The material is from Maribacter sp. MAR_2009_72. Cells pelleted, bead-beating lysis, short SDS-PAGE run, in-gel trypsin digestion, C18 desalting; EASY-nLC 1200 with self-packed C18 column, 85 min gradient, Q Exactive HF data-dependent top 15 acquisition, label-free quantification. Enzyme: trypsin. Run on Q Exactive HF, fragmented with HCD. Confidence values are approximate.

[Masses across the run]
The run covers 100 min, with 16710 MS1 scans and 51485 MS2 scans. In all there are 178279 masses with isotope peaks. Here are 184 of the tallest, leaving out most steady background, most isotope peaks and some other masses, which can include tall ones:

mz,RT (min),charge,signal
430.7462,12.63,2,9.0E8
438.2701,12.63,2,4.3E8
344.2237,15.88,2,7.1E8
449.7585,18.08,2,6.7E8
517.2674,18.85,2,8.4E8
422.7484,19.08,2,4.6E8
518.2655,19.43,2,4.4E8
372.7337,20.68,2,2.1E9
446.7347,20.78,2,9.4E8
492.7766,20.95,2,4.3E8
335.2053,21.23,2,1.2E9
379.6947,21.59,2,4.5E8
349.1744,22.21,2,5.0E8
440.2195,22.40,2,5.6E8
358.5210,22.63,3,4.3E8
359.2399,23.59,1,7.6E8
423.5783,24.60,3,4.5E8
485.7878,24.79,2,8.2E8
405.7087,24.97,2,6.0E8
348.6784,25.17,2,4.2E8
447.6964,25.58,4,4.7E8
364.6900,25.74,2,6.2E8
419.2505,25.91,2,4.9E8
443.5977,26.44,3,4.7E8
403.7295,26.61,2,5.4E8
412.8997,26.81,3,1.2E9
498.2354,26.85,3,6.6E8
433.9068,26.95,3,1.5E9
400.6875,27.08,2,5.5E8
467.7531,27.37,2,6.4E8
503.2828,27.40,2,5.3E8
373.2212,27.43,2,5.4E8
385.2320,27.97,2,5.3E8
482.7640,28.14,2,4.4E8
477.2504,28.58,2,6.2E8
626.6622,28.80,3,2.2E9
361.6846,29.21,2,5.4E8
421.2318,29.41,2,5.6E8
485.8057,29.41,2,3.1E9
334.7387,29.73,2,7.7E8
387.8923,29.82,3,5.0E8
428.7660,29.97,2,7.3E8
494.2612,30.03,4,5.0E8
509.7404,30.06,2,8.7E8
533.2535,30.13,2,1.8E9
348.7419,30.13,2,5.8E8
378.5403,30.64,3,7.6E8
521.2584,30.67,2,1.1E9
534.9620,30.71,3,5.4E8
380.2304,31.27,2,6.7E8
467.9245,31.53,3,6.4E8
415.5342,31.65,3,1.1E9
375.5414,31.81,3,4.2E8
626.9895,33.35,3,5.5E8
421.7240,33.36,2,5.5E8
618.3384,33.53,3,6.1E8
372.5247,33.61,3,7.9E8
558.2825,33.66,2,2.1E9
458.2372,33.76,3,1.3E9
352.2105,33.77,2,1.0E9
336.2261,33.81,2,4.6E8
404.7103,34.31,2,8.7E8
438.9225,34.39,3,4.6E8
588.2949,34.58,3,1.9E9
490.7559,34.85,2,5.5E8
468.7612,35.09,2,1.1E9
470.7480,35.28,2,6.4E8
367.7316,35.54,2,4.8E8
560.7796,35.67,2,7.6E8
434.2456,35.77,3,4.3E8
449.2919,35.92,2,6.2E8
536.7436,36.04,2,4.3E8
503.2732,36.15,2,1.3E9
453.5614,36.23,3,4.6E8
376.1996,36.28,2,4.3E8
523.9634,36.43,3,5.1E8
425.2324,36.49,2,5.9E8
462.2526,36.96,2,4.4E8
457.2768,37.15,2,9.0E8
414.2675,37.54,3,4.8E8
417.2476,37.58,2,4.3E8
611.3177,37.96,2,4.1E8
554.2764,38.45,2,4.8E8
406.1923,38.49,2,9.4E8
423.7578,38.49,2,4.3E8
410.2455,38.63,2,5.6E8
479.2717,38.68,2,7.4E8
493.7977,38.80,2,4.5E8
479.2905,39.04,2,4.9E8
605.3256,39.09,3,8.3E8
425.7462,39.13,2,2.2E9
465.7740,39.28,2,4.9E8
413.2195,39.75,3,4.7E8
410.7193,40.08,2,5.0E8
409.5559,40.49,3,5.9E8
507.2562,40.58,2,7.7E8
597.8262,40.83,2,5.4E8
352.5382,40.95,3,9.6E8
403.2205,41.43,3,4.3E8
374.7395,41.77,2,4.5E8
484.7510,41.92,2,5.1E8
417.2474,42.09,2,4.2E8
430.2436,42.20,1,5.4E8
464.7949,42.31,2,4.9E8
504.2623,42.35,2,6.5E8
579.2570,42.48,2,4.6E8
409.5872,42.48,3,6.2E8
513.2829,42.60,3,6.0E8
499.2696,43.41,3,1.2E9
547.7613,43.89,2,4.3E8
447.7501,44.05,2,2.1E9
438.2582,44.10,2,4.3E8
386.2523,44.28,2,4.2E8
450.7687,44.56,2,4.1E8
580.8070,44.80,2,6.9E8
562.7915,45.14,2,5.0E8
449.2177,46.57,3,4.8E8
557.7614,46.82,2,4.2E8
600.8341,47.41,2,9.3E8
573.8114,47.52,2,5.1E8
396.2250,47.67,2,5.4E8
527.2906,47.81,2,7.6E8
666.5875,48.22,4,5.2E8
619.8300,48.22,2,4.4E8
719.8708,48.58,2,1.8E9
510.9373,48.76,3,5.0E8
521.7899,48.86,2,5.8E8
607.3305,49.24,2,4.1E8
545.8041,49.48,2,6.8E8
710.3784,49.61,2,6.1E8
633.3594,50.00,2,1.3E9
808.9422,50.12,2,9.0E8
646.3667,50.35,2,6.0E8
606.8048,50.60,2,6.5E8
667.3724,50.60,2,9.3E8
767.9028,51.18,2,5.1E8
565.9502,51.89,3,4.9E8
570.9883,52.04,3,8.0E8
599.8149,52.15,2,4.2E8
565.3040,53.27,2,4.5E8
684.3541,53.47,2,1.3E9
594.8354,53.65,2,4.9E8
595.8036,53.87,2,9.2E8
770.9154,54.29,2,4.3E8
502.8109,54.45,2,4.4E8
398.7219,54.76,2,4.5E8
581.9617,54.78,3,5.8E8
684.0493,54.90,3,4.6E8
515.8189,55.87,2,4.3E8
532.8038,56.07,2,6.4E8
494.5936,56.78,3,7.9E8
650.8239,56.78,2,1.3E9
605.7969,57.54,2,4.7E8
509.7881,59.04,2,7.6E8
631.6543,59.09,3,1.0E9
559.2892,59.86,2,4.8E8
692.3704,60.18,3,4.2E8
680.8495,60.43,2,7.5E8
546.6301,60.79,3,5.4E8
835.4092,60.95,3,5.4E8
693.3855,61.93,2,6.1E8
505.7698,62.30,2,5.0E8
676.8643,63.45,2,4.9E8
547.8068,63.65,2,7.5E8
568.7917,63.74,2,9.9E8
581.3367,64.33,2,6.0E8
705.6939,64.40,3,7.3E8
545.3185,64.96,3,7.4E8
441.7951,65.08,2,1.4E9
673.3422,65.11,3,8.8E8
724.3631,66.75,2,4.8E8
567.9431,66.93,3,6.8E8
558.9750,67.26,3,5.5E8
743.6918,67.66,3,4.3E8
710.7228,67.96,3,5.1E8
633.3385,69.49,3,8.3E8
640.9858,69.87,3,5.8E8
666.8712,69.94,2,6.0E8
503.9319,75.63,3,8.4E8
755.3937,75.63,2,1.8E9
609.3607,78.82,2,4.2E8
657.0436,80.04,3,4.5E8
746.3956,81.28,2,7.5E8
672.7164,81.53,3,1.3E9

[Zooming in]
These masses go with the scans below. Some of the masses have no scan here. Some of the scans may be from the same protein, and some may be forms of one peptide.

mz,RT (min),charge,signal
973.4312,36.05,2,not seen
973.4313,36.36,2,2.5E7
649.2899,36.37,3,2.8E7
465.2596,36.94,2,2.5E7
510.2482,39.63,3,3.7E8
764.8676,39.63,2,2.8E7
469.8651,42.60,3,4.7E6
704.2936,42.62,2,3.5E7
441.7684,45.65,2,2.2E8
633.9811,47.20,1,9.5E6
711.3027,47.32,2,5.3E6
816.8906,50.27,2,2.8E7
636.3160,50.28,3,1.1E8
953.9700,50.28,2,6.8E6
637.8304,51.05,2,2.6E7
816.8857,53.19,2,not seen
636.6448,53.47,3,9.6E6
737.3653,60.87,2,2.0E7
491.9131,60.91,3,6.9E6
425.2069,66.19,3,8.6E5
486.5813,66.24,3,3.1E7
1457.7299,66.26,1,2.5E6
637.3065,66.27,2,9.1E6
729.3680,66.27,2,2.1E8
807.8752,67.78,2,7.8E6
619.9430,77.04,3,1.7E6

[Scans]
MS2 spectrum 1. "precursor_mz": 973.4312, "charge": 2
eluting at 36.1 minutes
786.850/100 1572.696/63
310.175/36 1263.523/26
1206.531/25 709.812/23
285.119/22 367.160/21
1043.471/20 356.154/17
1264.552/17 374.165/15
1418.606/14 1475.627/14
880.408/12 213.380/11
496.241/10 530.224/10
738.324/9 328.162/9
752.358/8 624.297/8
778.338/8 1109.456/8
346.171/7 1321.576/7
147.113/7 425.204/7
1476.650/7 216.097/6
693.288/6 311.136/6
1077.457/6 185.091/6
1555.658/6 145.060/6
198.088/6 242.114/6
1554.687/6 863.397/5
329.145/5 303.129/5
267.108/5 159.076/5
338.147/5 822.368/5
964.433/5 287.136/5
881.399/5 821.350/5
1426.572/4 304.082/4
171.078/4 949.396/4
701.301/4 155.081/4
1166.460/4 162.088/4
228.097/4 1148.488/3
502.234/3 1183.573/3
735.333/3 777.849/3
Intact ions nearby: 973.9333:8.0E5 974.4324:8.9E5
Peptide: SASGAPGPDYYQQQADYK
Confidence: 99%
Also possible: -
Fragment matches: y1 (147.113), y2 (310.175), y3 (425.204), y4 (496.241), y5 (624.297), y6 (752.358), y7 (880.408), y8 (1043.471), y9 (1206.531), y10 (1321.576), y11 (1418.606), y11^2+ (709.812), y12 (1475.627), y12^2+ (738.324), y13 (1572.696), y13^2+ (786.850), y14^2+ (822.368), b2 (159.076), b4 (303.129), b5 (374.165), y6-NH3 (735.333), y7-NH3 (863.397), y11-NH3^2+ (701.301), y13-H2O (1554.687), y13-NH3 (1555.658), y13-H2O^2+ (777.849), y13-NH3^2+ (778.338), b3-H2O (228.097), b4-H2O (285.119), b5-H2O (356.154), a5 (346.171), parent-H2O^2+ (964.433), internal-SG (145.060), internal-PG (155.081), internal-ASG-H2O (198.088), internal-ASG (216.097), internal-ASGA (287.136), internal-QQA (328.162), internal-PGPD (367.160), internal-PGPDY (530.224), internal-PGPDYY (693.288)

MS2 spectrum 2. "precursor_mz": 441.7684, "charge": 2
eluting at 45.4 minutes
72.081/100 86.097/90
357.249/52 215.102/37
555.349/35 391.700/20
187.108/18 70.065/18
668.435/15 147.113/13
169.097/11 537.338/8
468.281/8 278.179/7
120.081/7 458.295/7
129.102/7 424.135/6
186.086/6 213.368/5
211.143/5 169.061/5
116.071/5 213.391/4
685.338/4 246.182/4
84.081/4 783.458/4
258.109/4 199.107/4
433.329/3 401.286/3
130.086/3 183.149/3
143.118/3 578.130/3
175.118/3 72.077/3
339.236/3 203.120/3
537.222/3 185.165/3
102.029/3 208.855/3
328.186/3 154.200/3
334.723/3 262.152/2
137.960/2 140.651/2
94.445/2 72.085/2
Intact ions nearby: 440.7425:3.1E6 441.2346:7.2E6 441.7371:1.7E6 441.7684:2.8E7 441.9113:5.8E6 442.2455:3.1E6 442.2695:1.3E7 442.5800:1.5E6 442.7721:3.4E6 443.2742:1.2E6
Peptide: VDLPTPLK
Confidence: 50%
Also possible: VDIPTPLK, 50%
Fragment matches, taking the likeliest candidate: y1 (147.113), y3 (357.249), y4 (458.295), y5 (555.349), y5^2+ (278.179), y6 (668.435), y6^2+ (334.723), y7 (783.458), b2 (215.102), b3 (328.186), y1-H2O (129.102), y1-NH3 (130.086), y3-H2O (339.236), y5-H2O (537.338), a2 (187.108), internal-LP-CO (183.149), internal-PT (199.107), internal-LP (211.143), Imm-P (70.065), Imm-V (72.081), Imm-K-NH3 (84.081), Imm-L/I (86.097)

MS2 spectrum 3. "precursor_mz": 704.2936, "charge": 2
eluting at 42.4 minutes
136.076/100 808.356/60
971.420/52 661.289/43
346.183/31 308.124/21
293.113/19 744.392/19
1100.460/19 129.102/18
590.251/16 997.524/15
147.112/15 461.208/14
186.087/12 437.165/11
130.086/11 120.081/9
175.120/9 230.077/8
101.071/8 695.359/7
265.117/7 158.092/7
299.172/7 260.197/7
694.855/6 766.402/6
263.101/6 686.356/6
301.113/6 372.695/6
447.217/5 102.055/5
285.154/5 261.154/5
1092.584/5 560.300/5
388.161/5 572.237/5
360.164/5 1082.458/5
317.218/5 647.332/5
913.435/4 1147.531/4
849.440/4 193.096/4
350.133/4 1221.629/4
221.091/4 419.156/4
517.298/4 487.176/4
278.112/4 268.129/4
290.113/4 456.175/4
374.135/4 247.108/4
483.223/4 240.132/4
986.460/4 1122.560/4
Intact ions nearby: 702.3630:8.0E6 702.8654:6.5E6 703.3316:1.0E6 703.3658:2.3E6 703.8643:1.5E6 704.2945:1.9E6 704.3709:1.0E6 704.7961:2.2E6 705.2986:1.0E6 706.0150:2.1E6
Peptide: SGYEYFAEDGNR
Confidence: 99%
Also possible: -
Fragment matches: y1 (175.120), y3 (346.183), y4 (461.208), y5 (590.251), y6 (661.289), y7 (808.356), y8 (971.420), y9 (1100.460), b3 (308.124), b4 (437.165), y1-NH3 (158.092), y5-H2O (572.237), y9-H2O (1082.458), b3-H2O (290.113), b4-H2O (419.156), internal-GY-CO (193.096), internal-GY (221.091), internal-YE-CO (265.117), internal-YE (293.113), internal-GYE (350.133), internal-YEY (456.175), Imm-E (102.055), Imm-F (120.081), Imm-Y (136.076)

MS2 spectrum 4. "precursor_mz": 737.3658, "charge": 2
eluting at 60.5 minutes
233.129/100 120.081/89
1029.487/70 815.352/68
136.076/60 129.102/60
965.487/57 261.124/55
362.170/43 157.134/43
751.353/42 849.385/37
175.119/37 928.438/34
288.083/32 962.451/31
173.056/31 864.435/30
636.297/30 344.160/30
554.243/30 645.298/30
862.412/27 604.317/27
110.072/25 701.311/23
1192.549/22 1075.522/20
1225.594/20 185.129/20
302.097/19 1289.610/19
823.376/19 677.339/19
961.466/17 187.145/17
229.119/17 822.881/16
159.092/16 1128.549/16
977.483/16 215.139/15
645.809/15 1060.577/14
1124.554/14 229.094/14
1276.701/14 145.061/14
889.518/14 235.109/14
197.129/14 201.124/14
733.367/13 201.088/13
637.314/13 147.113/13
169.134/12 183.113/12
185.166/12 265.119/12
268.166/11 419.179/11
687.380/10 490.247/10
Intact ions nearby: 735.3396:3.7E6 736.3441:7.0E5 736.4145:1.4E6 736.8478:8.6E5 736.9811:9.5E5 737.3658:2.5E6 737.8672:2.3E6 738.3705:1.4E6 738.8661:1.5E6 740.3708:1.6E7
Peptide: ALPYTINFTM[Oxidation]MR
Confidence: 50%
Also possible: ALPYTINFTMM[Oxidation]R, 45%
Fragment matches, taking the likeliest candidate: y1 (175.119), y4 (554.243), y5 (701.311), y6 (815.352), y7 (928.438), y8 (1029.487), y9 (1192.549), y10 (1289.610), y10^2+ (645.298), b2 (185.129), y4-CH4SO (490.247), y5-CH4SO (637.314), y6-CH4SO (751.353), y7-CH4SO (864.435), y8-CH4SO (965.487), y9-CH4SO (1128.549), y10-H2O^2+ (636.297), a2 (157.134), internal-PYT-H2O (344.160), internal-PYT (362.170), Imm-F (120.081), Imm-Y (136.076)

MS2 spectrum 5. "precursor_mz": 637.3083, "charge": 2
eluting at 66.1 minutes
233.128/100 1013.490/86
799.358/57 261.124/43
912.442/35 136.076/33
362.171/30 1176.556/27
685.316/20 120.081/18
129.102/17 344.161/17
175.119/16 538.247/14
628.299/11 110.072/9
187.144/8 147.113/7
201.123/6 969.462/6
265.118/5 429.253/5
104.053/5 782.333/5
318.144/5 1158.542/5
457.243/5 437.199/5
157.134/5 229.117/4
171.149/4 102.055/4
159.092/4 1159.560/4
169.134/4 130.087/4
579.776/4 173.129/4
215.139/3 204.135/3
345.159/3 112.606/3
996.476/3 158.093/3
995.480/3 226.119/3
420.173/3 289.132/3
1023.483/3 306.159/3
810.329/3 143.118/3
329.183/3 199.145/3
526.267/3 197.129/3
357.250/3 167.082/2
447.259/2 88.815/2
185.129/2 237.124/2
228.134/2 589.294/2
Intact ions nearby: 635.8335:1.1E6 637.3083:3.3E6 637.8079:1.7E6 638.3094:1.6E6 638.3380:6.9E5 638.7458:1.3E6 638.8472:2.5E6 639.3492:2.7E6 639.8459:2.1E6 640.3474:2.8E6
Peptide: PYTINFTMMR
Confidence: 99%
Also possible: -
Fragment matches: y1 (175.119), y2 (306.159), y3 (437.199), y4 (538.247), y5 (685.316), y6 (799.358), y7 (912.442), y8 (1013.490), y9 (1176.556), b2 (261.124), b3 (362.171), b5 (589.294), y1-NH3 (158.093), y2-NH3 (289.132), y3-NH3 (420.173), y6-NH3 (782.333), y8-H2O (995.480), y9-H2O (1158.542), y9-H2O^2+ (579.776), b3-H2O (344.161), b4-H2O (457.243), a2 (233.128), parent-H2O^2+ (628.299), internal-TI-CO (187.144), internal-TI-H2O (197.129), internal-TI (215.139), internal-IN (228.134), internal-YT-CO (237.124), internal-YT (265.118), internal-TIN (329.183), Imm-M (104.053), Imm-F (120.081), Imm-Y (136.076), y8-H2O M+1 (996.476)

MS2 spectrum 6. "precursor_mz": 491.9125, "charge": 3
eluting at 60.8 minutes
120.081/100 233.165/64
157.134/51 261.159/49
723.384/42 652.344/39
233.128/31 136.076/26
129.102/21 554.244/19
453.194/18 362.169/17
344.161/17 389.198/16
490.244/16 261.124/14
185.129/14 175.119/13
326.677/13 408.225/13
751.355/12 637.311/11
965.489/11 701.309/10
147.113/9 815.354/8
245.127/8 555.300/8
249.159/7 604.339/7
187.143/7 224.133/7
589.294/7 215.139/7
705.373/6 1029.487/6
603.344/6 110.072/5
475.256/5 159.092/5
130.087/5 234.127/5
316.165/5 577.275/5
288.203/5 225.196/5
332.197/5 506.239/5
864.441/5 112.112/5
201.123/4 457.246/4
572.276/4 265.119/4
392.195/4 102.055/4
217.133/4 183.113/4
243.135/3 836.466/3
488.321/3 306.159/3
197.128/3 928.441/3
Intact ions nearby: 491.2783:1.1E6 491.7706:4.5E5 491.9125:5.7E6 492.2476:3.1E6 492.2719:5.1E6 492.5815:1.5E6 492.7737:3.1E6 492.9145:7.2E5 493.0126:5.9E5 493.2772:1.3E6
Peptide: ALPYTINFTM[Oxidation]MR
Confidence: 90%
Also possible: ALPYTINFTMM[Oxidation]R, 10%
Fragment matches, taking the likeliest candidate: y1 (175.119), y2 (306.159), y3 (453.194), y4 (554.244), y5 (701.309), y6 (815.354), y7 (928.441), y8 (1029.487), b2 (185.129), y3-CH4SO (389.198), y4-CH4SO (490.244), y5-CH4SO (637.311), y6-CH4SO (751.355), y7-CH4SO (864.441), y8-CH4SO (965.489), y8-H2O^2+ (506.239), a2 (157.134), internal-PYT-H2O (344.161), internal-PYT (362.169), internal-LPYT (475.256), internal-PYTIN (589.294), Imm-F (120.081), Imm-Y (136.076)

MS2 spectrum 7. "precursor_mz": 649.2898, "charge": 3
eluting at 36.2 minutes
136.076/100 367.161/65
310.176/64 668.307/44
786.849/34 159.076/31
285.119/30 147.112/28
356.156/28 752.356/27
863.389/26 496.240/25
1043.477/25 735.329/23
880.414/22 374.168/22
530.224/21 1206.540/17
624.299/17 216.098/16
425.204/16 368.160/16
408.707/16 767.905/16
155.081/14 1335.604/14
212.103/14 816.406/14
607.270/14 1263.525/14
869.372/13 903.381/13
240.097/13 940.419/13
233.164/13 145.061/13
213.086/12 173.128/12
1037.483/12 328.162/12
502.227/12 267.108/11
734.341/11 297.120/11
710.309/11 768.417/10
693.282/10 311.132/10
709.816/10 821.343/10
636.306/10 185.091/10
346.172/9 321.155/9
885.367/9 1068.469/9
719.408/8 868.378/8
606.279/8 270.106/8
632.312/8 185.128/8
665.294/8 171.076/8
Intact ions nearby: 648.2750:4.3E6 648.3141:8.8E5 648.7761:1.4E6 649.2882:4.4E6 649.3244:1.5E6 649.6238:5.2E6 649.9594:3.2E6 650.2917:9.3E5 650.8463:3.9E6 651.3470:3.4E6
The same neutral mass as scan 1, in a different charge state and at about the same time. Shared peaks include that scan's y4, y5, y6, y7, y8, y9, y11^2+ and y13^2+.
Peptide: SASGAPGPDYYQQQADYK
Confidence: 99%
Also possible: -
Fragment matches: y1 (147.112), y2 (310.176), y3 (425.204), y4 (496.240), y5 (624.299), y6 (752.356), y7 (880.414), y8 (1043.477), y9 (1206.540), y11^2+ (709.816), y13^2+ (786.849), b2 (159.076), b5 (374.168), b10 (903.381), y5-NH3 (607.270), y6-H2O (734.341), y6-NH3 (735.329), y7-NH3 (863.389), b4-H2O (285.119), b5-H2O (356.156), b10-H2O (885.367), a5 (346.172), internal-SG (145.061), internal-PG (155.081), internal-PD-CO (185.091), internal-PD (213.086), internal-ASG (216.098), internal-GPD (270.106), internal-QQA (328.162), internal-PGPD (367.161), internal-PGPDY (530.224), internal-PGPDYY (693.282), Imm-Y (136.076)

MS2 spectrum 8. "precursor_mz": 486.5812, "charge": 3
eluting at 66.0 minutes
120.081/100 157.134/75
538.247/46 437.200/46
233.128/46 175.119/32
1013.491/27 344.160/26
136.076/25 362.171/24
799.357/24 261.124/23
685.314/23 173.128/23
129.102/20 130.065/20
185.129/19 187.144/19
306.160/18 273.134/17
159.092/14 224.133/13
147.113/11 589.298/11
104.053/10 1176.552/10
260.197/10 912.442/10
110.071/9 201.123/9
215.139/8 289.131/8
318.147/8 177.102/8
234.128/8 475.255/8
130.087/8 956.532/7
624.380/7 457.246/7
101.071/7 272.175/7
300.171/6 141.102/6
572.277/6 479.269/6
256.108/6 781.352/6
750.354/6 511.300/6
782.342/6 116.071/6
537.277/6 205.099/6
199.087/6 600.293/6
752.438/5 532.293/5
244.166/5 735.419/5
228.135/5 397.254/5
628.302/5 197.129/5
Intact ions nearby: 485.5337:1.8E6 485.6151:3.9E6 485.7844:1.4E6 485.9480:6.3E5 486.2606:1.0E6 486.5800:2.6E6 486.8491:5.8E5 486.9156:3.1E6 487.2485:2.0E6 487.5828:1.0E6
Relative to scan 6, the neutral mass is about 15.99 Da lighter. Recurring here: scan 6's b2, y1 and y2. Shifted by that mass: that scan's y3 to 437.200, y4 to 538.247, y5 to 685.314, y6 to 799.357, y7 to 912.442.
Peptide: ALPYTINFTMMR
Confidence: 99%
Also possible: -
Fragment matches: y1 (175.119), y2 (306.160), y3 (437.200), y4 (538.247), y5 (685.314), y6 (799.357), y7 (912.442), y8 (1013.491), y9 (1176.552), b2 (185.129), y2-NH3 (289.131), y6-H2O (781.352), y10-H2O^2+ (628.302), a2 (157.134), internal-TI-CO (187.144), internal-TI-H2O (197.129), internal-TI (215.139), internal-IN (228.135), internal-PY-CO (233.128), internal-PY (261.124), internal-PYT-H2O (344.160), internal-PYT (362.171), internal-LPYT (475.255), internal-PYTIN (589.298), Imm-M (104.053), Imm-F (120.081), Imm-Y (136.076)
Another precursor seems to contribute: NWSLGFQINHIK [z=3] - y1 (147.113), y2 (260.197), y3 (397.254), y4 (511.300), y5 (624.380), y6 (752.438), y8 (956.532)

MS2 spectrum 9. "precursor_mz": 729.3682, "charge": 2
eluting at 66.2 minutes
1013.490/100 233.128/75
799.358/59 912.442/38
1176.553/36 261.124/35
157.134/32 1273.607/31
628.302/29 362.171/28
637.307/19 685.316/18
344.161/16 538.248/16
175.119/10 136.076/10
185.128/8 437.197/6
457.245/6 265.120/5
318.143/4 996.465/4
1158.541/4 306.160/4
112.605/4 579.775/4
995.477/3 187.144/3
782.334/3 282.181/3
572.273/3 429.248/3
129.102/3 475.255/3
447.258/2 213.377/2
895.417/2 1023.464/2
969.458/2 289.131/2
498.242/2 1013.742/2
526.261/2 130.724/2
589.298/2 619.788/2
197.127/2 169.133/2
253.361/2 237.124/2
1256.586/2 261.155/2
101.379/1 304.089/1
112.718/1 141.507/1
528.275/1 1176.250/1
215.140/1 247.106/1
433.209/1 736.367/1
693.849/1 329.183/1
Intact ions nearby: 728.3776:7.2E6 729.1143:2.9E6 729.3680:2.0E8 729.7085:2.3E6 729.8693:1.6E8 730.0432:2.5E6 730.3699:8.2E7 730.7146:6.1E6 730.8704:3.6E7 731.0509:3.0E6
Same neutral mass as scan 8, in a different charge state and at about the same time. The peaks in common include that scan's y2, y3, y4, y5, y6, y7, y8 and y9.
Peptide: ALPYTINFTMMR
Confidence: 99%
Also possible: -
Fragment matches: y1 (175.119), y2 (306.160), y3 (437.197), y4 (538.248), y5 (685.316), y6 (799.358), y7 (912.442), y8 (1013.490), y9 (1176.553), y10 (1273.607), y10^2+ (637.307), y11^2+ (693.849), b2 (185.128), b3 (282.181), y2-NH3 (289.131), y6-NH3 (782.334), y7-NH3 (895.417), y8-H2O (995.477), y8-NH3 (996.465), y8-H2O^2+ (498.242), y9-H2O (1158.541), y9-H2O^2+ (579.775), y10-NH3 (1256.586), y10-H2O^2+ (628.302), a2 (157.134), internal-TI-CO (187.144), internal-TI-H2O (197.127), internal-TI (215.140), internal-PY-CO (233.128), internal-YT-CO (237.124), internal-YT-H2O (247.106), internal-PY (261.124), internal-YT (265.120), internal-TIN (329.183), internal-PYT-H2O (344.161), internal-PYT (362.171), internal-LPYT (475.255), internal-PYTIN (589.298), internal-PYTINF (736.367), Imm-Y (136.076)

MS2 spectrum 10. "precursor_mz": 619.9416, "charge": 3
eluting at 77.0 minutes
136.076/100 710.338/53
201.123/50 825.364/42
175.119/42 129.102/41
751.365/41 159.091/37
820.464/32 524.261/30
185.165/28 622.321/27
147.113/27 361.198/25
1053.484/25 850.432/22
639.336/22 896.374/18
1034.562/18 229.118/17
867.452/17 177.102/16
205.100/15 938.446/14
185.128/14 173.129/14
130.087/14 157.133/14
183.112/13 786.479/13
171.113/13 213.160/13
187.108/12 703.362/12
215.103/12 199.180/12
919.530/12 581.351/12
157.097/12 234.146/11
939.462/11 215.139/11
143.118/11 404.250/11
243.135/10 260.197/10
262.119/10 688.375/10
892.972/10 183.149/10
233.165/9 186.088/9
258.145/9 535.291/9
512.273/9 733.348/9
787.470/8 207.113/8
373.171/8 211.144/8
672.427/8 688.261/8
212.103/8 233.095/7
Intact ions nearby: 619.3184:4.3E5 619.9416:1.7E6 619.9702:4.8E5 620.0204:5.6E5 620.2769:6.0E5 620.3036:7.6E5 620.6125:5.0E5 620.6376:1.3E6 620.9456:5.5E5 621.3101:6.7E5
Peptide: TMEDASAVDLDWYWR
Confidence: 99%
Also possible: -
Fragment matches: y1 (175.119), y2 (361.198), y3 (524.261), y4 (710.338), y5 (825.364), y6 (938.446), y7 (1053.484), b2 (233.095), b7-H2O (688.261), a2 (205.100), internal-SAV (258.145), internal-SAVD (373.171), Imm-Y (136.076), Imm-W (159.091)

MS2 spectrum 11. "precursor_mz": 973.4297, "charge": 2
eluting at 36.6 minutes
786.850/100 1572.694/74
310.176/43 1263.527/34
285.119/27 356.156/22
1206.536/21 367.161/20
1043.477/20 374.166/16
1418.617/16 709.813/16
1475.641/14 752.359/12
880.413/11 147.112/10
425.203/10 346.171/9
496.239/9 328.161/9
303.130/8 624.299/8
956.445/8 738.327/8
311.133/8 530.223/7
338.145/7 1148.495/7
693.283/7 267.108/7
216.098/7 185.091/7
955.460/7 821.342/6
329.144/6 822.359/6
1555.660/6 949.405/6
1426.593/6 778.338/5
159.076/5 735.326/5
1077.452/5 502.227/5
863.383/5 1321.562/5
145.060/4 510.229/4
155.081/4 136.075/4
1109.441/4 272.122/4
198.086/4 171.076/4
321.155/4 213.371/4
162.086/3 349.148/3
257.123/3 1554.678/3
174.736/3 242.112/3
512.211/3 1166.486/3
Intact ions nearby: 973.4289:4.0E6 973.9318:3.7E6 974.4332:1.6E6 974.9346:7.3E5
The same neutral mass as scan 7, in a different charge state and at about the same time. Shared peaks include that scan's y4, y5, y6, y7, y8, y9, y11^2+ and y13^2+.
Peptide: SASGAPGPDYYQQQADYK
Confidence: 98%
Also possible: -
Fragment matches: y1 (147.112), y2 (310.176), y3 (425.203), y4 (496.239), y5 (624.299), y6 (752.359), y7 (880.413), y8 (1043.477), y9 (1206.536), y10 (1321.562), y11 (1418.617), y11^2+ (709.813), y12 (1475.641), y12^2+ (738.327), y13 (1572.694), y13^2+ (786.850), b2 (159.076), b4 (303.130), b5 (374.166), y6-NH3 (735.326), y7-NH3 (863.383), y13-H2O (1554.678), y13-NH3 (1555.660), y13-NH3^2+ (778.338), b4-H2O (285.119), b5-H2O (356.156), b7-H2O (510.229), a5 (346.171), internal-SG (145.060), internal-PG (155.081), internal-ASG-H2O (198.086), internal-ASG (216.098), internal-QQ (257.123), internal-QQA (328.161), internal-PGPD (367.161), internal-PGPDY (530.223), internal-PGPDYY (693.283), Imm-Y (136.075)

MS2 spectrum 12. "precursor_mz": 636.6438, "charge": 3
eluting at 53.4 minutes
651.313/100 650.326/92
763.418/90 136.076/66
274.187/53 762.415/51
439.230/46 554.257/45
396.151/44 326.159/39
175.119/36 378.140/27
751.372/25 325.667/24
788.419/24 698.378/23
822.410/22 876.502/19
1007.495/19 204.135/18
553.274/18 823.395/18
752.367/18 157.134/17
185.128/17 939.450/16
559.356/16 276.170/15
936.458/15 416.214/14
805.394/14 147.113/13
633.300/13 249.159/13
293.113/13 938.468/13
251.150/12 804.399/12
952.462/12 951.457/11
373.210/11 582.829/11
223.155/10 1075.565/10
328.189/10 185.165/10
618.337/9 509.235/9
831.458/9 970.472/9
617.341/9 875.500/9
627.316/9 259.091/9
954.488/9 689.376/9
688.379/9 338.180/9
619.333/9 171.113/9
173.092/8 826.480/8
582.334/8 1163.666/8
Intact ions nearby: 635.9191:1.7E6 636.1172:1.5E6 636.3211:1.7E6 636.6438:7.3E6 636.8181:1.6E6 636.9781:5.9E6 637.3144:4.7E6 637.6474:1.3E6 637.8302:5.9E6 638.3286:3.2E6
Peptide: FKQ[Deamidated]LYEEFATPNTYR
Confidence: 70%
Also possible: FKQLYEEFATPN[Deamidated]TYR, 10%; FKQLYEEFATPNTYR via the M+1 peak, 10%
Fragment matches, taking the likeliest candidate: y1 (175.119), y2 (338.180), y3 (439.230), y4 (553.274), y5 (650.326), y5^2+ (325.667), y6 (751.372), y7 (822.410), y12^2+ (752.367), b2 (276.170), b7 (939.450), y5-NH3 (633.300), y7-H2O (804.399), Imm-Y (136.076)

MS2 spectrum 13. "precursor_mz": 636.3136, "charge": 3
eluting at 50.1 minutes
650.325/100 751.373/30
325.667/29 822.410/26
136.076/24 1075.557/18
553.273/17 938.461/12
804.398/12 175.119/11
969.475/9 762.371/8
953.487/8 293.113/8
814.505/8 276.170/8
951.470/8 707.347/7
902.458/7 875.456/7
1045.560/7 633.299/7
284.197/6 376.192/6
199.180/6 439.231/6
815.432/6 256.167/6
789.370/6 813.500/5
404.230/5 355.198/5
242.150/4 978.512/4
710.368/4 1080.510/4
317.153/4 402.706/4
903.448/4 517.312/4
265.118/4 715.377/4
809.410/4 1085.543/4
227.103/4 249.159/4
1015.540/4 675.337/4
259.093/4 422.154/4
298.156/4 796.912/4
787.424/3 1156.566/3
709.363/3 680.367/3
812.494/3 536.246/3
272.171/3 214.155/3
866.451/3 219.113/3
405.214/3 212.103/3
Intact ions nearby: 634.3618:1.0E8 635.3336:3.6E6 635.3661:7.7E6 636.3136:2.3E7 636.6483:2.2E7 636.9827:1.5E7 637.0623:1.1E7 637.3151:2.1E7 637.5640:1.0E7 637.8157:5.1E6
Peptide: FKQLYEEFATPNTYR
Confidence: 99%
Also possible: -
Fragment matches: y1 (175.119), y3 (439.231), y4 (553.273), y5 (650.325), y5^2+ (325.667), y6 (751.373), y6^2+ (376.192), y7 (822.410), y8 (969.475), b2 (276.170), b3 (404.230), b4 (517.312), b5 (680.367), b6 (809.410), b6^2+ (405.214), b7 (938.461), b8 (1085.543), b9 (1156.566), y4-NH3 (536.246), y5-NH3 (633.299), y5-NH3^2+ (317.153), y7-H2O (804.398), y7-H2O^2+ (402.706), y8-H2O (951.470), y9-H2O (1080.510), internal-PN (212.103), internal-QL-CO (214.155), internal-FA (219.113), internal-QL (242.150), internal-EE (259.093), internal-TY (265.118), internal-YE (293.113), internal-YEE (422.154), Imm-Y (136.076)

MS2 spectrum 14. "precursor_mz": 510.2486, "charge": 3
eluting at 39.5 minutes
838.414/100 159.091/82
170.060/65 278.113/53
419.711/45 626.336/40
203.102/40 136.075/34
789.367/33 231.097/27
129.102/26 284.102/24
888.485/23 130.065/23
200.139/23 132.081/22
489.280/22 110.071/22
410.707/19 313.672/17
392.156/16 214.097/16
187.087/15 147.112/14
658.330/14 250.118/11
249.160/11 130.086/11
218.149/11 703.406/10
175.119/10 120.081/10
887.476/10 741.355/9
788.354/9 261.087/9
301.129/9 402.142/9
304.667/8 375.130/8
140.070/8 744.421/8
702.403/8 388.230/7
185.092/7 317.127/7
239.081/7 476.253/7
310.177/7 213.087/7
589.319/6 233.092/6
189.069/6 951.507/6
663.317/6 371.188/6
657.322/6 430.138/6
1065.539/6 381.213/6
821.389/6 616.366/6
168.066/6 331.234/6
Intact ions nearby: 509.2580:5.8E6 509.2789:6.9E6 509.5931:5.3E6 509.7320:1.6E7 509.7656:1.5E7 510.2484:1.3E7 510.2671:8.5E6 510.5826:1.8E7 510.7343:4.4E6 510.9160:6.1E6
Peptide: WNYNIPDHTVNR
Confidence: 99%
Also possible: -
Fragment matches: y1 (175.119), y3 (388.230), y4 (489.280), y5 (626.336), y5^2+ (313.672), y6 (741.355), y6^2+ (371.188), y7 (838.414), y7^2+ (419.711), y8 (951.507), y8^2+ (476.253), y9 (1065.539), b2 (301.129), y5-H2O^2+ (304.667), y7-NH3 (821.389), y7-H2O^2+ (410.707), y11-NH3^2+ (663.317), b2-NH3 (284.102), internal-PD-CO (185.092), internal-PD (213.087), internal-NY-CO (250.118), internal-NY (278.113), internal-NYN (392.156), Imm-H (110.071), Imm-Y (136.075), Imm-W (159.091)

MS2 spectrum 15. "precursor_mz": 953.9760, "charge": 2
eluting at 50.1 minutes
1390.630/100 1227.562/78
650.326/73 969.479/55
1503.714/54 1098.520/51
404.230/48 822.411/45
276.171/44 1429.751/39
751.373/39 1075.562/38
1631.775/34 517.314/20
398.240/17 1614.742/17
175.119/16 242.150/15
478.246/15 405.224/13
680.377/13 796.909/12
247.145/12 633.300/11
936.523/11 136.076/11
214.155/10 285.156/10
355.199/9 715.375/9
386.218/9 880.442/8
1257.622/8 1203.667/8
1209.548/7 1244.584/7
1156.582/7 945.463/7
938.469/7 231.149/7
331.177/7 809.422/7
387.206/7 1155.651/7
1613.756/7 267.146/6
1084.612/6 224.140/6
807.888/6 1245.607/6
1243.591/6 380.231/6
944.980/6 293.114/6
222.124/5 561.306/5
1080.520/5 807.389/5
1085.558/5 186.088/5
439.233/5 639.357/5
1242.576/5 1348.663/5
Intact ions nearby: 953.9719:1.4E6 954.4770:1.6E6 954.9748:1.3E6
Same neutral mass as scan 13, at another charge and at about the same time. Shared peaks include that scan's b6, b7, y1, y3, y5, y6, y7 and y8.
Peptide: FKQLYEEFATPNTYR
Confidence: 90%
Also possible: -
Fragment matches: y1 (175.119), y3 (439.233), y5 (650.326), y6 (751.373), y7 (822.411), y8 (969.479), y9 (1098.520), y10 (1227.562), y11 (1390.630), y12 (1503.714), y13 (1631.775), y14^2+ (880.442), b2 (276.171), b3 (404.230), b4 (517.314), b5 (680.377), b6 (809.422), b7 (938.469), b10 (1257.622), y5-NH3 (633.300), y9-H2O (1080.520), y10-H2O (1209.548), y13-H2O (1613.756), y13-NH3 (1614.742), y13-H2O^2+ (807.389), b3-H2O (386.218), b3-NH3 (387.206), parent-NH3^2+ (945.463), internal-QL-CO (214.155), internal-QL (242.150), internal-YE (293.114), Imm-Y (136.076), y13-H2O^2+ M+1 (807.888)

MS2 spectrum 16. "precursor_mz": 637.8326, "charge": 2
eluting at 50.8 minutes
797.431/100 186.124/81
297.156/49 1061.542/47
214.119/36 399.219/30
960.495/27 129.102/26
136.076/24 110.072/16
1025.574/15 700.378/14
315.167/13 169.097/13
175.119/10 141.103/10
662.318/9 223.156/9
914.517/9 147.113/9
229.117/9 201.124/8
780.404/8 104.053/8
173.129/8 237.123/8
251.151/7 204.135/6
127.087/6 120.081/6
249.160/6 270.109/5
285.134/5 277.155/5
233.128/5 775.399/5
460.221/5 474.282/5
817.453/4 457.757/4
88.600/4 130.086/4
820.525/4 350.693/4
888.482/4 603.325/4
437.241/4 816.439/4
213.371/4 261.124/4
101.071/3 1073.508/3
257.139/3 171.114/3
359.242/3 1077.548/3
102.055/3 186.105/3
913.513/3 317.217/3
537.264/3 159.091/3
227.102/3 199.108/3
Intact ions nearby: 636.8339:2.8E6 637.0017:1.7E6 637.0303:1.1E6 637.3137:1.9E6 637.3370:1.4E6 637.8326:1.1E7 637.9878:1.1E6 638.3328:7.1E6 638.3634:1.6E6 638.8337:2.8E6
Peptide: NVTYPPEIWR
Confidence: 99%
Also possible: -
Fragment matches: y1 (175.119), y3 (474.282), y4 (603.325), y5 (700.378), y5^2+ (350.693), y6 (797.431), y6^2+ (399.219), y7 (960.495), y8 (1061.542), b2 (214.119), b3 (315.167), y6-NH3 (780.404), b3-H2O (297.156), b4-H2O (460.221), a2 (186.124), internal-VT-CO (173.129), internal-PE-CO (199.108), internal-VT (201.124), internal-PE (227.102), internal-YP-CO (233.128), internal-YP (261.124), internal-PPEI (437.241), Imm-E (102.055), Imm-Y (136.076), Imm-W (159.091)

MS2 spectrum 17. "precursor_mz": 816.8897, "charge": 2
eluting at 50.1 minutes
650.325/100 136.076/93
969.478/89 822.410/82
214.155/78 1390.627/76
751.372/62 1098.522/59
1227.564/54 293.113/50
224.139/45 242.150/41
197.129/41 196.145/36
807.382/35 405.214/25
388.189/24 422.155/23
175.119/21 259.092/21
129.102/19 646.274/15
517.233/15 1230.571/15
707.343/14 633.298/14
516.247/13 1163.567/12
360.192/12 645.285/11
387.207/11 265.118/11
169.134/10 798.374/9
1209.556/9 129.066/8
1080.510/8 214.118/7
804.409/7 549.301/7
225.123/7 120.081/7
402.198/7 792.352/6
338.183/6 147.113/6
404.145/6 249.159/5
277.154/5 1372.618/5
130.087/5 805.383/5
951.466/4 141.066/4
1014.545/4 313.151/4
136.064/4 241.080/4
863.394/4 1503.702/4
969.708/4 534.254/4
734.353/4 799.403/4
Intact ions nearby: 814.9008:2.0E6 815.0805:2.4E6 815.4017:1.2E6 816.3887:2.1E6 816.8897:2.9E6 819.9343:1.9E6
Peptide: QLYEEFATPNTYR via the M+1 peak
Confidence: 99%
Also possible: -
Fragment matches: y1 (175.119), y2 (338.183), y5 (650.325), y6 (751.372), y7 (822.410), y8 (969.478), y9 (1098.522), y10 (1227.564), y11 (1390.627), y12 (1503.702), b2 (242.150), b3 (405.214), b4 (534.254), y5-NH3 (633.298), y6-NH3 (734.353), y7-NH3 (805.383), y8-H2O (951.466), y9-H2O (1080.510), y10-H2O (1209.556), y11-H2O (1372.618), b2-H2O (224.139), b2-NH3 (225.123), b3-H2O (387.207), b3-NH3 (388.189), b4-H2O (516.247), b4-NH3 (517.233), b5-H2O (645.285), b5-NH3 (646.274), b6-H2O (792.352), b7-H2O (863.394), a2 (214.155), parent-H2O^2+ (807.382), internal-EE-H2O (241.080), internal-LY-CO (249.159), internal-EE (259.092), internal-TY (265.118), internal-LY (277.154), internal-YE (293.113), internal-TPN (313.151), internal-YEE-H2O (404.145), internal-YEE (422.155), Imm-F (120.081), Imm-Y (136.076)

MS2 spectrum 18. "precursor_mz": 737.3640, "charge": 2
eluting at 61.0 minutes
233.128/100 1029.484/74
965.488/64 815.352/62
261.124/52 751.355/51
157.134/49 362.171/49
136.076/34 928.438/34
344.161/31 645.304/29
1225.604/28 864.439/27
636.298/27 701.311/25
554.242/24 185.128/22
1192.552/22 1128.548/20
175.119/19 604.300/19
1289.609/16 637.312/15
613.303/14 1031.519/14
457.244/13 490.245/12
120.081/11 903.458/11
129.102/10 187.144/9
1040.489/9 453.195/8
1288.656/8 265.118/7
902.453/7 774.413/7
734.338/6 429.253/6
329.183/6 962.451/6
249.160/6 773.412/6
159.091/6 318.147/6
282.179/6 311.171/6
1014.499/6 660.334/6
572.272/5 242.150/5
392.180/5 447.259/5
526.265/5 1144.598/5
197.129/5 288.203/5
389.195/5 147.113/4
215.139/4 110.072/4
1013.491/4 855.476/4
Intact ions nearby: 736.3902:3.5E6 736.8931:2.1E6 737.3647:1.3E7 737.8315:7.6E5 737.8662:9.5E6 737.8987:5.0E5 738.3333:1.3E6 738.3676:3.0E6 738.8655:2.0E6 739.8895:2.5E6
Same neutral mass as scan 6, in a different charge state and at about the same time. A modification may sit on another residue here, which would move the fragments between the two sites. Shared peaks include scan 6's b2, y1, y3, y4, y5, y6, y7 and y8.
Peptide: ALPYTINFTMM[Oxidation]R
Confidence: 50%
Also possible: ALPYTINFTM[Oxidation]MR, 45%
Fragment matches, taking the likeliest candidate: y1 (175.119), y3 (453.195), y4 (554.242), y5 (701.311), y6 (815.352), y7 (928.438), y8 (1029.484), y9 (1192.552), y10 (1289.609), y10^2+ (645.304), b2 (185.128), b3 (282.179), b7 (773.412), y3-CH4SO (389.195), y4-CH4SO (490.245), y5-CH4SO (637.312), y6-CH4SO (751.355), y7-CH4SO (864.439), y8-CH4SO (965.488), y9-CH4SO (1128.548), y10-CH4SO (1225.604), y10-CH4SO^2+ (613.303), y10-H2O^2+ (636.298), b8-NH3 (903.458), a2 (157.134), internal-TI-CO (187.144), internal-TI-H2O (197.129), internal-TI (215.139), internal-PY-CO (233.128), internal-PY (261.124), internal-YT (265.118), internal-TIN-H2O (311.171), internal-TIN (329.183), internal-PYT-H2O (344.161), internal-PYT (362.171), Imm-F (120.081), Imm-Y (136.076)

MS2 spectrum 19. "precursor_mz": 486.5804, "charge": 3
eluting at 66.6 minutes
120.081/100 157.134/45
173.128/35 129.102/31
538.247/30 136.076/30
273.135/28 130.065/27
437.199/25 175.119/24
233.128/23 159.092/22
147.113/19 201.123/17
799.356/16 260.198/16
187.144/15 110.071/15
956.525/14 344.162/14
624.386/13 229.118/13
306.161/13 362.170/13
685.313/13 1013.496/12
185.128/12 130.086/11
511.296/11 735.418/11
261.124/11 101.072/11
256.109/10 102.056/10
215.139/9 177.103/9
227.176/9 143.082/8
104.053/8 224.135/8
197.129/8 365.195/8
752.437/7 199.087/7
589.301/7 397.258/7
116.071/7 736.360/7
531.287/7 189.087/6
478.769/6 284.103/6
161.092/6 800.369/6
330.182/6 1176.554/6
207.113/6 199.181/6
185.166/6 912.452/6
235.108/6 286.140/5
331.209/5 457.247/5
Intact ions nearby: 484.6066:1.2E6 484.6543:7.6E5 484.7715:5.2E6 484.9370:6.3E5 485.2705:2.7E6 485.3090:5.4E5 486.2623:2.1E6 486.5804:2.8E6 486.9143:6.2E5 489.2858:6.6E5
Same precursor as scan 8. The peaks in common include that scan's y2, y3, y4, y5, y6, y7, y8 and y9.
Peptide: ALPYTINFTMMR
Confidence: 99%
Also possible: -
Fragment matches: y1 (175.119), y2 (306.161), y3 (437.199), y4 (538.247), y5 (685.313), y6 (799.356), y7 (912.452), y8 (1013.496), y9 (1176.554), b2 (185.128), a2 (157.134), internal-PYT-H2O (344.162), internal-PYT (362.170), internal-PYTIN (589.301), Imm-M (104.053), Imm-F (120.081), Imm-Y (136.076)
Another precursor seems to contribute: NWSLGFQINHIK [z=3] - y1 (147.113), y2 (260.198), y3 (397.258), y4 (511.296), y5 (624.386), y6 (752.437), y8 (956.525)

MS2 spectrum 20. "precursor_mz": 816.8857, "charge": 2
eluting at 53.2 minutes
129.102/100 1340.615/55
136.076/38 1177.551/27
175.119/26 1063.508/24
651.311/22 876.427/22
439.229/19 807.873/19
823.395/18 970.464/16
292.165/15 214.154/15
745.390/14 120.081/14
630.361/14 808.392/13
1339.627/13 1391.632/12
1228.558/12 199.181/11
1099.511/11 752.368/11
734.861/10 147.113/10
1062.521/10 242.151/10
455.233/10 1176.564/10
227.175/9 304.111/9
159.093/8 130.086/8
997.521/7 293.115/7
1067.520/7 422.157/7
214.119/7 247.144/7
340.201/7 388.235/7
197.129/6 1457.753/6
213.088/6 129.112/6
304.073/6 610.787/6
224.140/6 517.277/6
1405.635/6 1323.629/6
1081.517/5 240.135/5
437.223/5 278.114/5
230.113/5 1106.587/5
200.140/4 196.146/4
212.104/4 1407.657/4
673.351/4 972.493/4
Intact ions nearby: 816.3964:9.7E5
Peptide: QLYEEFATPN[Deamidated]TYR
Confidence: 98%
Also possible: -
Fragment matches: y1 (175.119), y3 (439.229), y5 (651.311), y6 (752.368), y7 (823.395), y8 (970.464), y9 (1099.511), y10 (1228.558), y11 (1391.632), b2 (242.151), b2-H2O (224.140), a2 (214.154), parent-H2O^2+ (807.873), internal-YEE (422.157), Imm-F (120.081), Imm-R (129.112), Imm-Y (136.076)

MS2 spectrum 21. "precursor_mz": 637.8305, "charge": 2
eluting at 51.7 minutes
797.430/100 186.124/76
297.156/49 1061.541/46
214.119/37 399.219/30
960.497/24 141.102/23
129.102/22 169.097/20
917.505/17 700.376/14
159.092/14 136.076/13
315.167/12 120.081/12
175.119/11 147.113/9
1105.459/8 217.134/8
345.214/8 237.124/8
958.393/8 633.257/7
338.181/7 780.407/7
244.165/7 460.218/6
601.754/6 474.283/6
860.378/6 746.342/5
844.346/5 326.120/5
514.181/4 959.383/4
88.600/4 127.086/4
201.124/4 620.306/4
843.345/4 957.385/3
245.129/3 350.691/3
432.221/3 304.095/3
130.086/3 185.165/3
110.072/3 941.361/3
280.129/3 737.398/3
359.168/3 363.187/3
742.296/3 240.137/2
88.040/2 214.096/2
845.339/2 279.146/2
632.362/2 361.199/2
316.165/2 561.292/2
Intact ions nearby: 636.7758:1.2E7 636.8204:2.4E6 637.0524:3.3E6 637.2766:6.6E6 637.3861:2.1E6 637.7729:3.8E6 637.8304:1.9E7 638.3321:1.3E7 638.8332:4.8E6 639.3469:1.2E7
Same precursor as scan 16. Shared peaks include that scan's y1, y3, y5, y5^2+, y6, y6^2+, y7 and y8.
Peptide: NVTYPPEIWR
Confidence: 99%
Also possible: -
Fragment matches: y1 (175.119), y2 (361.199), y3 (474.283), y5 (700.376), y5^2+ (350.691), y6 (797.430), y6^2+ (399.219), y7 (960.497), y8 (1061.541), b2 (214.119), b3 (315.167), y6-NH3 (780.407), b3-H2O (297.156), b4-H2O (460.218), a2 (186.124), internal-VT (201.124), Imm-Y (136.076), Imm-W (159.092)

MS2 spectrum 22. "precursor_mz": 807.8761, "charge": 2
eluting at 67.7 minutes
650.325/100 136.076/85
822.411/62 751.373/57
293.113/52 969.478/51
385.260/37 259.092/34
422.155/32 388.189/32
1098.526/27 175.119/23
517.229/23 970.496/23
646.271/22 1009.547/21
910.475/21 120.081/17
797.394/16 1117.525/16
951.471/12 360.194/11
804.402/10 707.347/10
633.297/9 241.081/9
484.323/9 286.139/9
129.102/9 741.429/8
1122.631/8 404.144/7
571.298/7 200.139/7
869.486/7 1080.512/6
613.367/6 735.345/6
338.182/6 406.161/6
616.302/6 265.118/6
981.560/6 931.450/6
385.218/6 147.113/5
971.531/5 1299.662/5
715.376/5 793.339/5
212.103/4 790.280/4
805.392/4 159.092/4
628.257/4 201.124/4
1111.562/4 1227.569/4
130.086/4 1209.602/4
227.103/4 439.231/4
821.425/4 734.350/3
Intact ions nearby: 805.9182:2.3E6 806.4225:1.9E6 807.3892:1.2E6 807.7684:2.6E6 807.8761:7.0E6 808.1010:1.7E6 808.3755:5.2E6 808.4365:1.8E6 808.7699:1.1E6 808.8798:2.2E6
Relative to scan 13, this peptide measures about 292.18 Da lighter. Shared peaks include scan 13's y1, y3, y5, y6, y7 and y8. Moved by the same mass: that scan's b5 to 388.189 (b3 here), b6 to 517.229 (b4 here), b7 to 646.271 (b5 here).
Peptide: [Gln->pyro-Glu]-QLYEEFATPNTYR
Confidence: 99%
Also possible: -
Fragment matches: y1 (175.119), y2 (338.182), y3 (439.231), y5 (650.325), y6 (751.373), y7 (822.411), y8 (969.478), y9 (1098.526), y10 (1227.569), b3 (388.189), b4 (517.229), b5 (646.271), b6 (793.339), y5-NH3 (633.297), y6-NH3 (734.350), y7-H2O (804.402), y8-H2O (951.471), y9-H2O (1080.512), b5-H2O (628.257), a3 (360.194), internal-PN (212.103), internal-EE-H2O (241.081), internal-EE (259.092), internal-TY (265.118), internal-YE (293.113), internal-YEE-H2O (404.144), internal-EEF (406.161), internal-YEE (422.155), Imm-F (120.081), Imm-Y (136.076)
Another precursor seems to contribute: RLDWPELVLSNQTQQEVPLR [z=3] - b3 (385.218), y4 (484.323), b4 (571.298), y5 (613.367), y6 (741.429), b6 (797.394), y7 (869.486), b7 (910.475), b8 (1009.547), b9 (1122.631), y11 (1299.662)

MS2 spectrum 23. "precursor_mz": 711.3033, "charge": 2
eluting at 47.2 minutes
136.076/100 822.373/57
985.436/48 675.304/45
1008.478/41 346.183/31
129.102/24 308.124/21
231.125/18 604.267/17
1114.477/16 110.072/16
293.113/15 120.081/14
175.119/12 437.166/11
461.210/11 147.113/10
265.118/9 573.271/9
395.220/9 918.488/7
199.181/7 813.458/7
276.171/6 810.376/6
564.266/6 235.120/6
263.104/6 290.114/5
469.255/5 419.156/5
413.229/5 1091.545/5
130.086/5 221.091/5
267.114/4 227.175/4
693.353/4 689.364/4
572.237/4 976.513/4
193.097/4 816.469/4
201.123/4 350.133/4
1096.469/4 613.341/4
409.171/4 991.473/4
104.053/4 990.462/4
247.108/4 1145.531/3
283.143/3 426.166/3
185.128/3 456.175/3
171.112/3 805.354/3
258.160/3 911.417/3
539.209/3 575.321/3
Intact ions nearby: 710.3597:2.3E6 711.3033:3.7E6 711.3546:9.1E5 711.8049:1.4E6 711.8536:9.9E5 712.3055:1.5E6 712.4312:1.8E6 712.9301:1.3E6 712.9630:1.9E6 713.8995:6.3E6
Relative to scan 3, the neutral mass is about 14.02 Da heavier. The peaks in common include scan 3's b3, b4, y1, y3 and y4. Shifted by that mass: that scan's y5 to 604.267, y6 to 675.304, y7 to 822.373, y8 to 985.436, y9 to 1114.477.
Peptide: SGYEYFAE[Methyl]DGNR
Confidence: 90%
Also possible: -
Fragment matches: y1 (175.119), y3 (346.183), y4 (461.210), y5 (604.267), y6 (675.304), y7 (822.373), y8 (985.436), y9 (1114.477), b3 (308.124), b4 (437.166), y7-NH3 (805.354), y9-H2O (1096.469), b3-H2O (290.114), b4-H2O (419.156), a4 (409.171), internal-GY-CO (193.097), internal-GY (221.091), internal-YE-CO (265.118), internal-YE (293.113), internal-GYE (350.133), internal-YEY (456.175), Imm-F (120.081), Imm-Y (136.076)

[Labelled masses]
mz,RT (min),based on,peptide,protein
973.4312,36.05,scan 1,SASGAPGPDYYQQQADYK,M1 family metallopeptidase (A0ABU7IX59)
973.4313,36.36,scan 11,SASGAPGPDYYQQQADYK,M1 family metallopeptidase (A0ABU7IX59)
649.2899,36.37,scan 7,SASGAPGPDYYQQQADYK,M1 family metallopeptidase (A0ABU7IX59)
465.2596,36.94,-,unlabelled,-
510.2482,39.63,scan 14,WNYNIPDHTVNR,M1 family metallopeptidase (A0ABU7IX59)
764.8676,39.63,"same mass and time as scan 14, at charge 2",WNYNIPDHTVNR,M1 family metallopeptidase (A0ABU7IX59)
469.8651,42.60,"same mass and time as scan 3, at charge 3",SGYEYFAEDGNR,a variant or close relative of M1 family metallopeptidase (A0ABU7IX59)
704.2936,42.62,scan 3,SGYEYFAEDGNR,a variant or close relative of M1 family metallopeptidase (A0ABU7IX59)
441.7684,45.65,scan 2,VDLPTPLK (I or L uncertain),a variant or close relative of M1 family metallopeptidase (A0ABU7IX59)
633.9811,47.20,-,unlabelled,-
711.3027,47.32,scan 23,SGYEYFAE[Methyl]DGNR,a variant or close relative of M1 family metallopeptidase (A0ABU7IX59)
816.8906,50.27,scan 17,QLYEEFATPNTYR via the M+1 peak,M1 family metallopeptidase (A0ABU7IX59)
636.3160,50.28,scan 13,FKQLYEEFATPNTYR,M1 family metallopeptidase (A0ABU7IX59)
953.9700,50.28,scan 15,FKQLYEEFATPNTYR,M1 family metallopeptidase (A0ABU7IX59)
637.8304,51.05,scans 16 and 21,NVTYPPEIWR,a variant or close relative of M1 family metallopeptidase (A0ABU7IX59)
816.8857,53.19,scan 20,QLYEEFATPN[Deamidated]TYR,M1 family metallopeptidase (A0ABU7IX59)
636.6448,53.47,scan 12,FKQ[Deamidated]LYEEFATPNTYR (modification uncertain),M1 family metallopeptidase (A0ABU7IX59)
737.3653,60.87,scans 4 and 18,ALPYTINFTM[Oxidation]MR (site uncertain),M1 family metallopeptidase (A0ABU7IX59)
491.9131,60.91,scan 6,ALPYTINFTM[Oxidation]MR (site uncertain),M1 family metallopeptidase (A0ABU7IX59)
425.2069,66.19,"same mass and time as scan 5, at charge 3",PYTINFTMMR,M1 family metallopeptidase (A0ABU7IX59)
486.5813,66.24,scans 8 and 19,ALPYTINFTMMR,M1 family metallopeptidase (A0ABU7IX59)
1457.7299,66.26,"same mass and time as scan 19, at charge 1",ALPYTINFTMMR,M1 family metallopeptidase (A0ABU7IX59)
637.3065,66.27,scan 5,PYTINFTMMR,M1 family metallopeptidase (A0ABU7IX59)
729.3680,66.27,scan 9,ALPYTINFTMMR,M1 family metallopeptidase (A0ABU7IX59)
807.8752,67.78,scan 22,[Gln->pyro-Glu]-QLYEEFATPNTYR,M1 family metallopeptidase (A0ABU7IX59)
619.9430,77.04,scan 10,TMEDASAVDLDWYWR,a variant or close relative of M1 family metallopeptidase (A0ABU7IX59)

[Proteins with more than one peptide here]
- Scans 1, 2, 3, 4, 5, 6, 7, 8, 9, 10, 11, 12, 13, 14, 15, 16, 17, 18, 19, 20, 21, 22 and 23: 10 peptides of M1 family metallopeptidase (V1I91_15930, A0ABU7IX59, Maribacter cobaltidurans) or of its close relatives.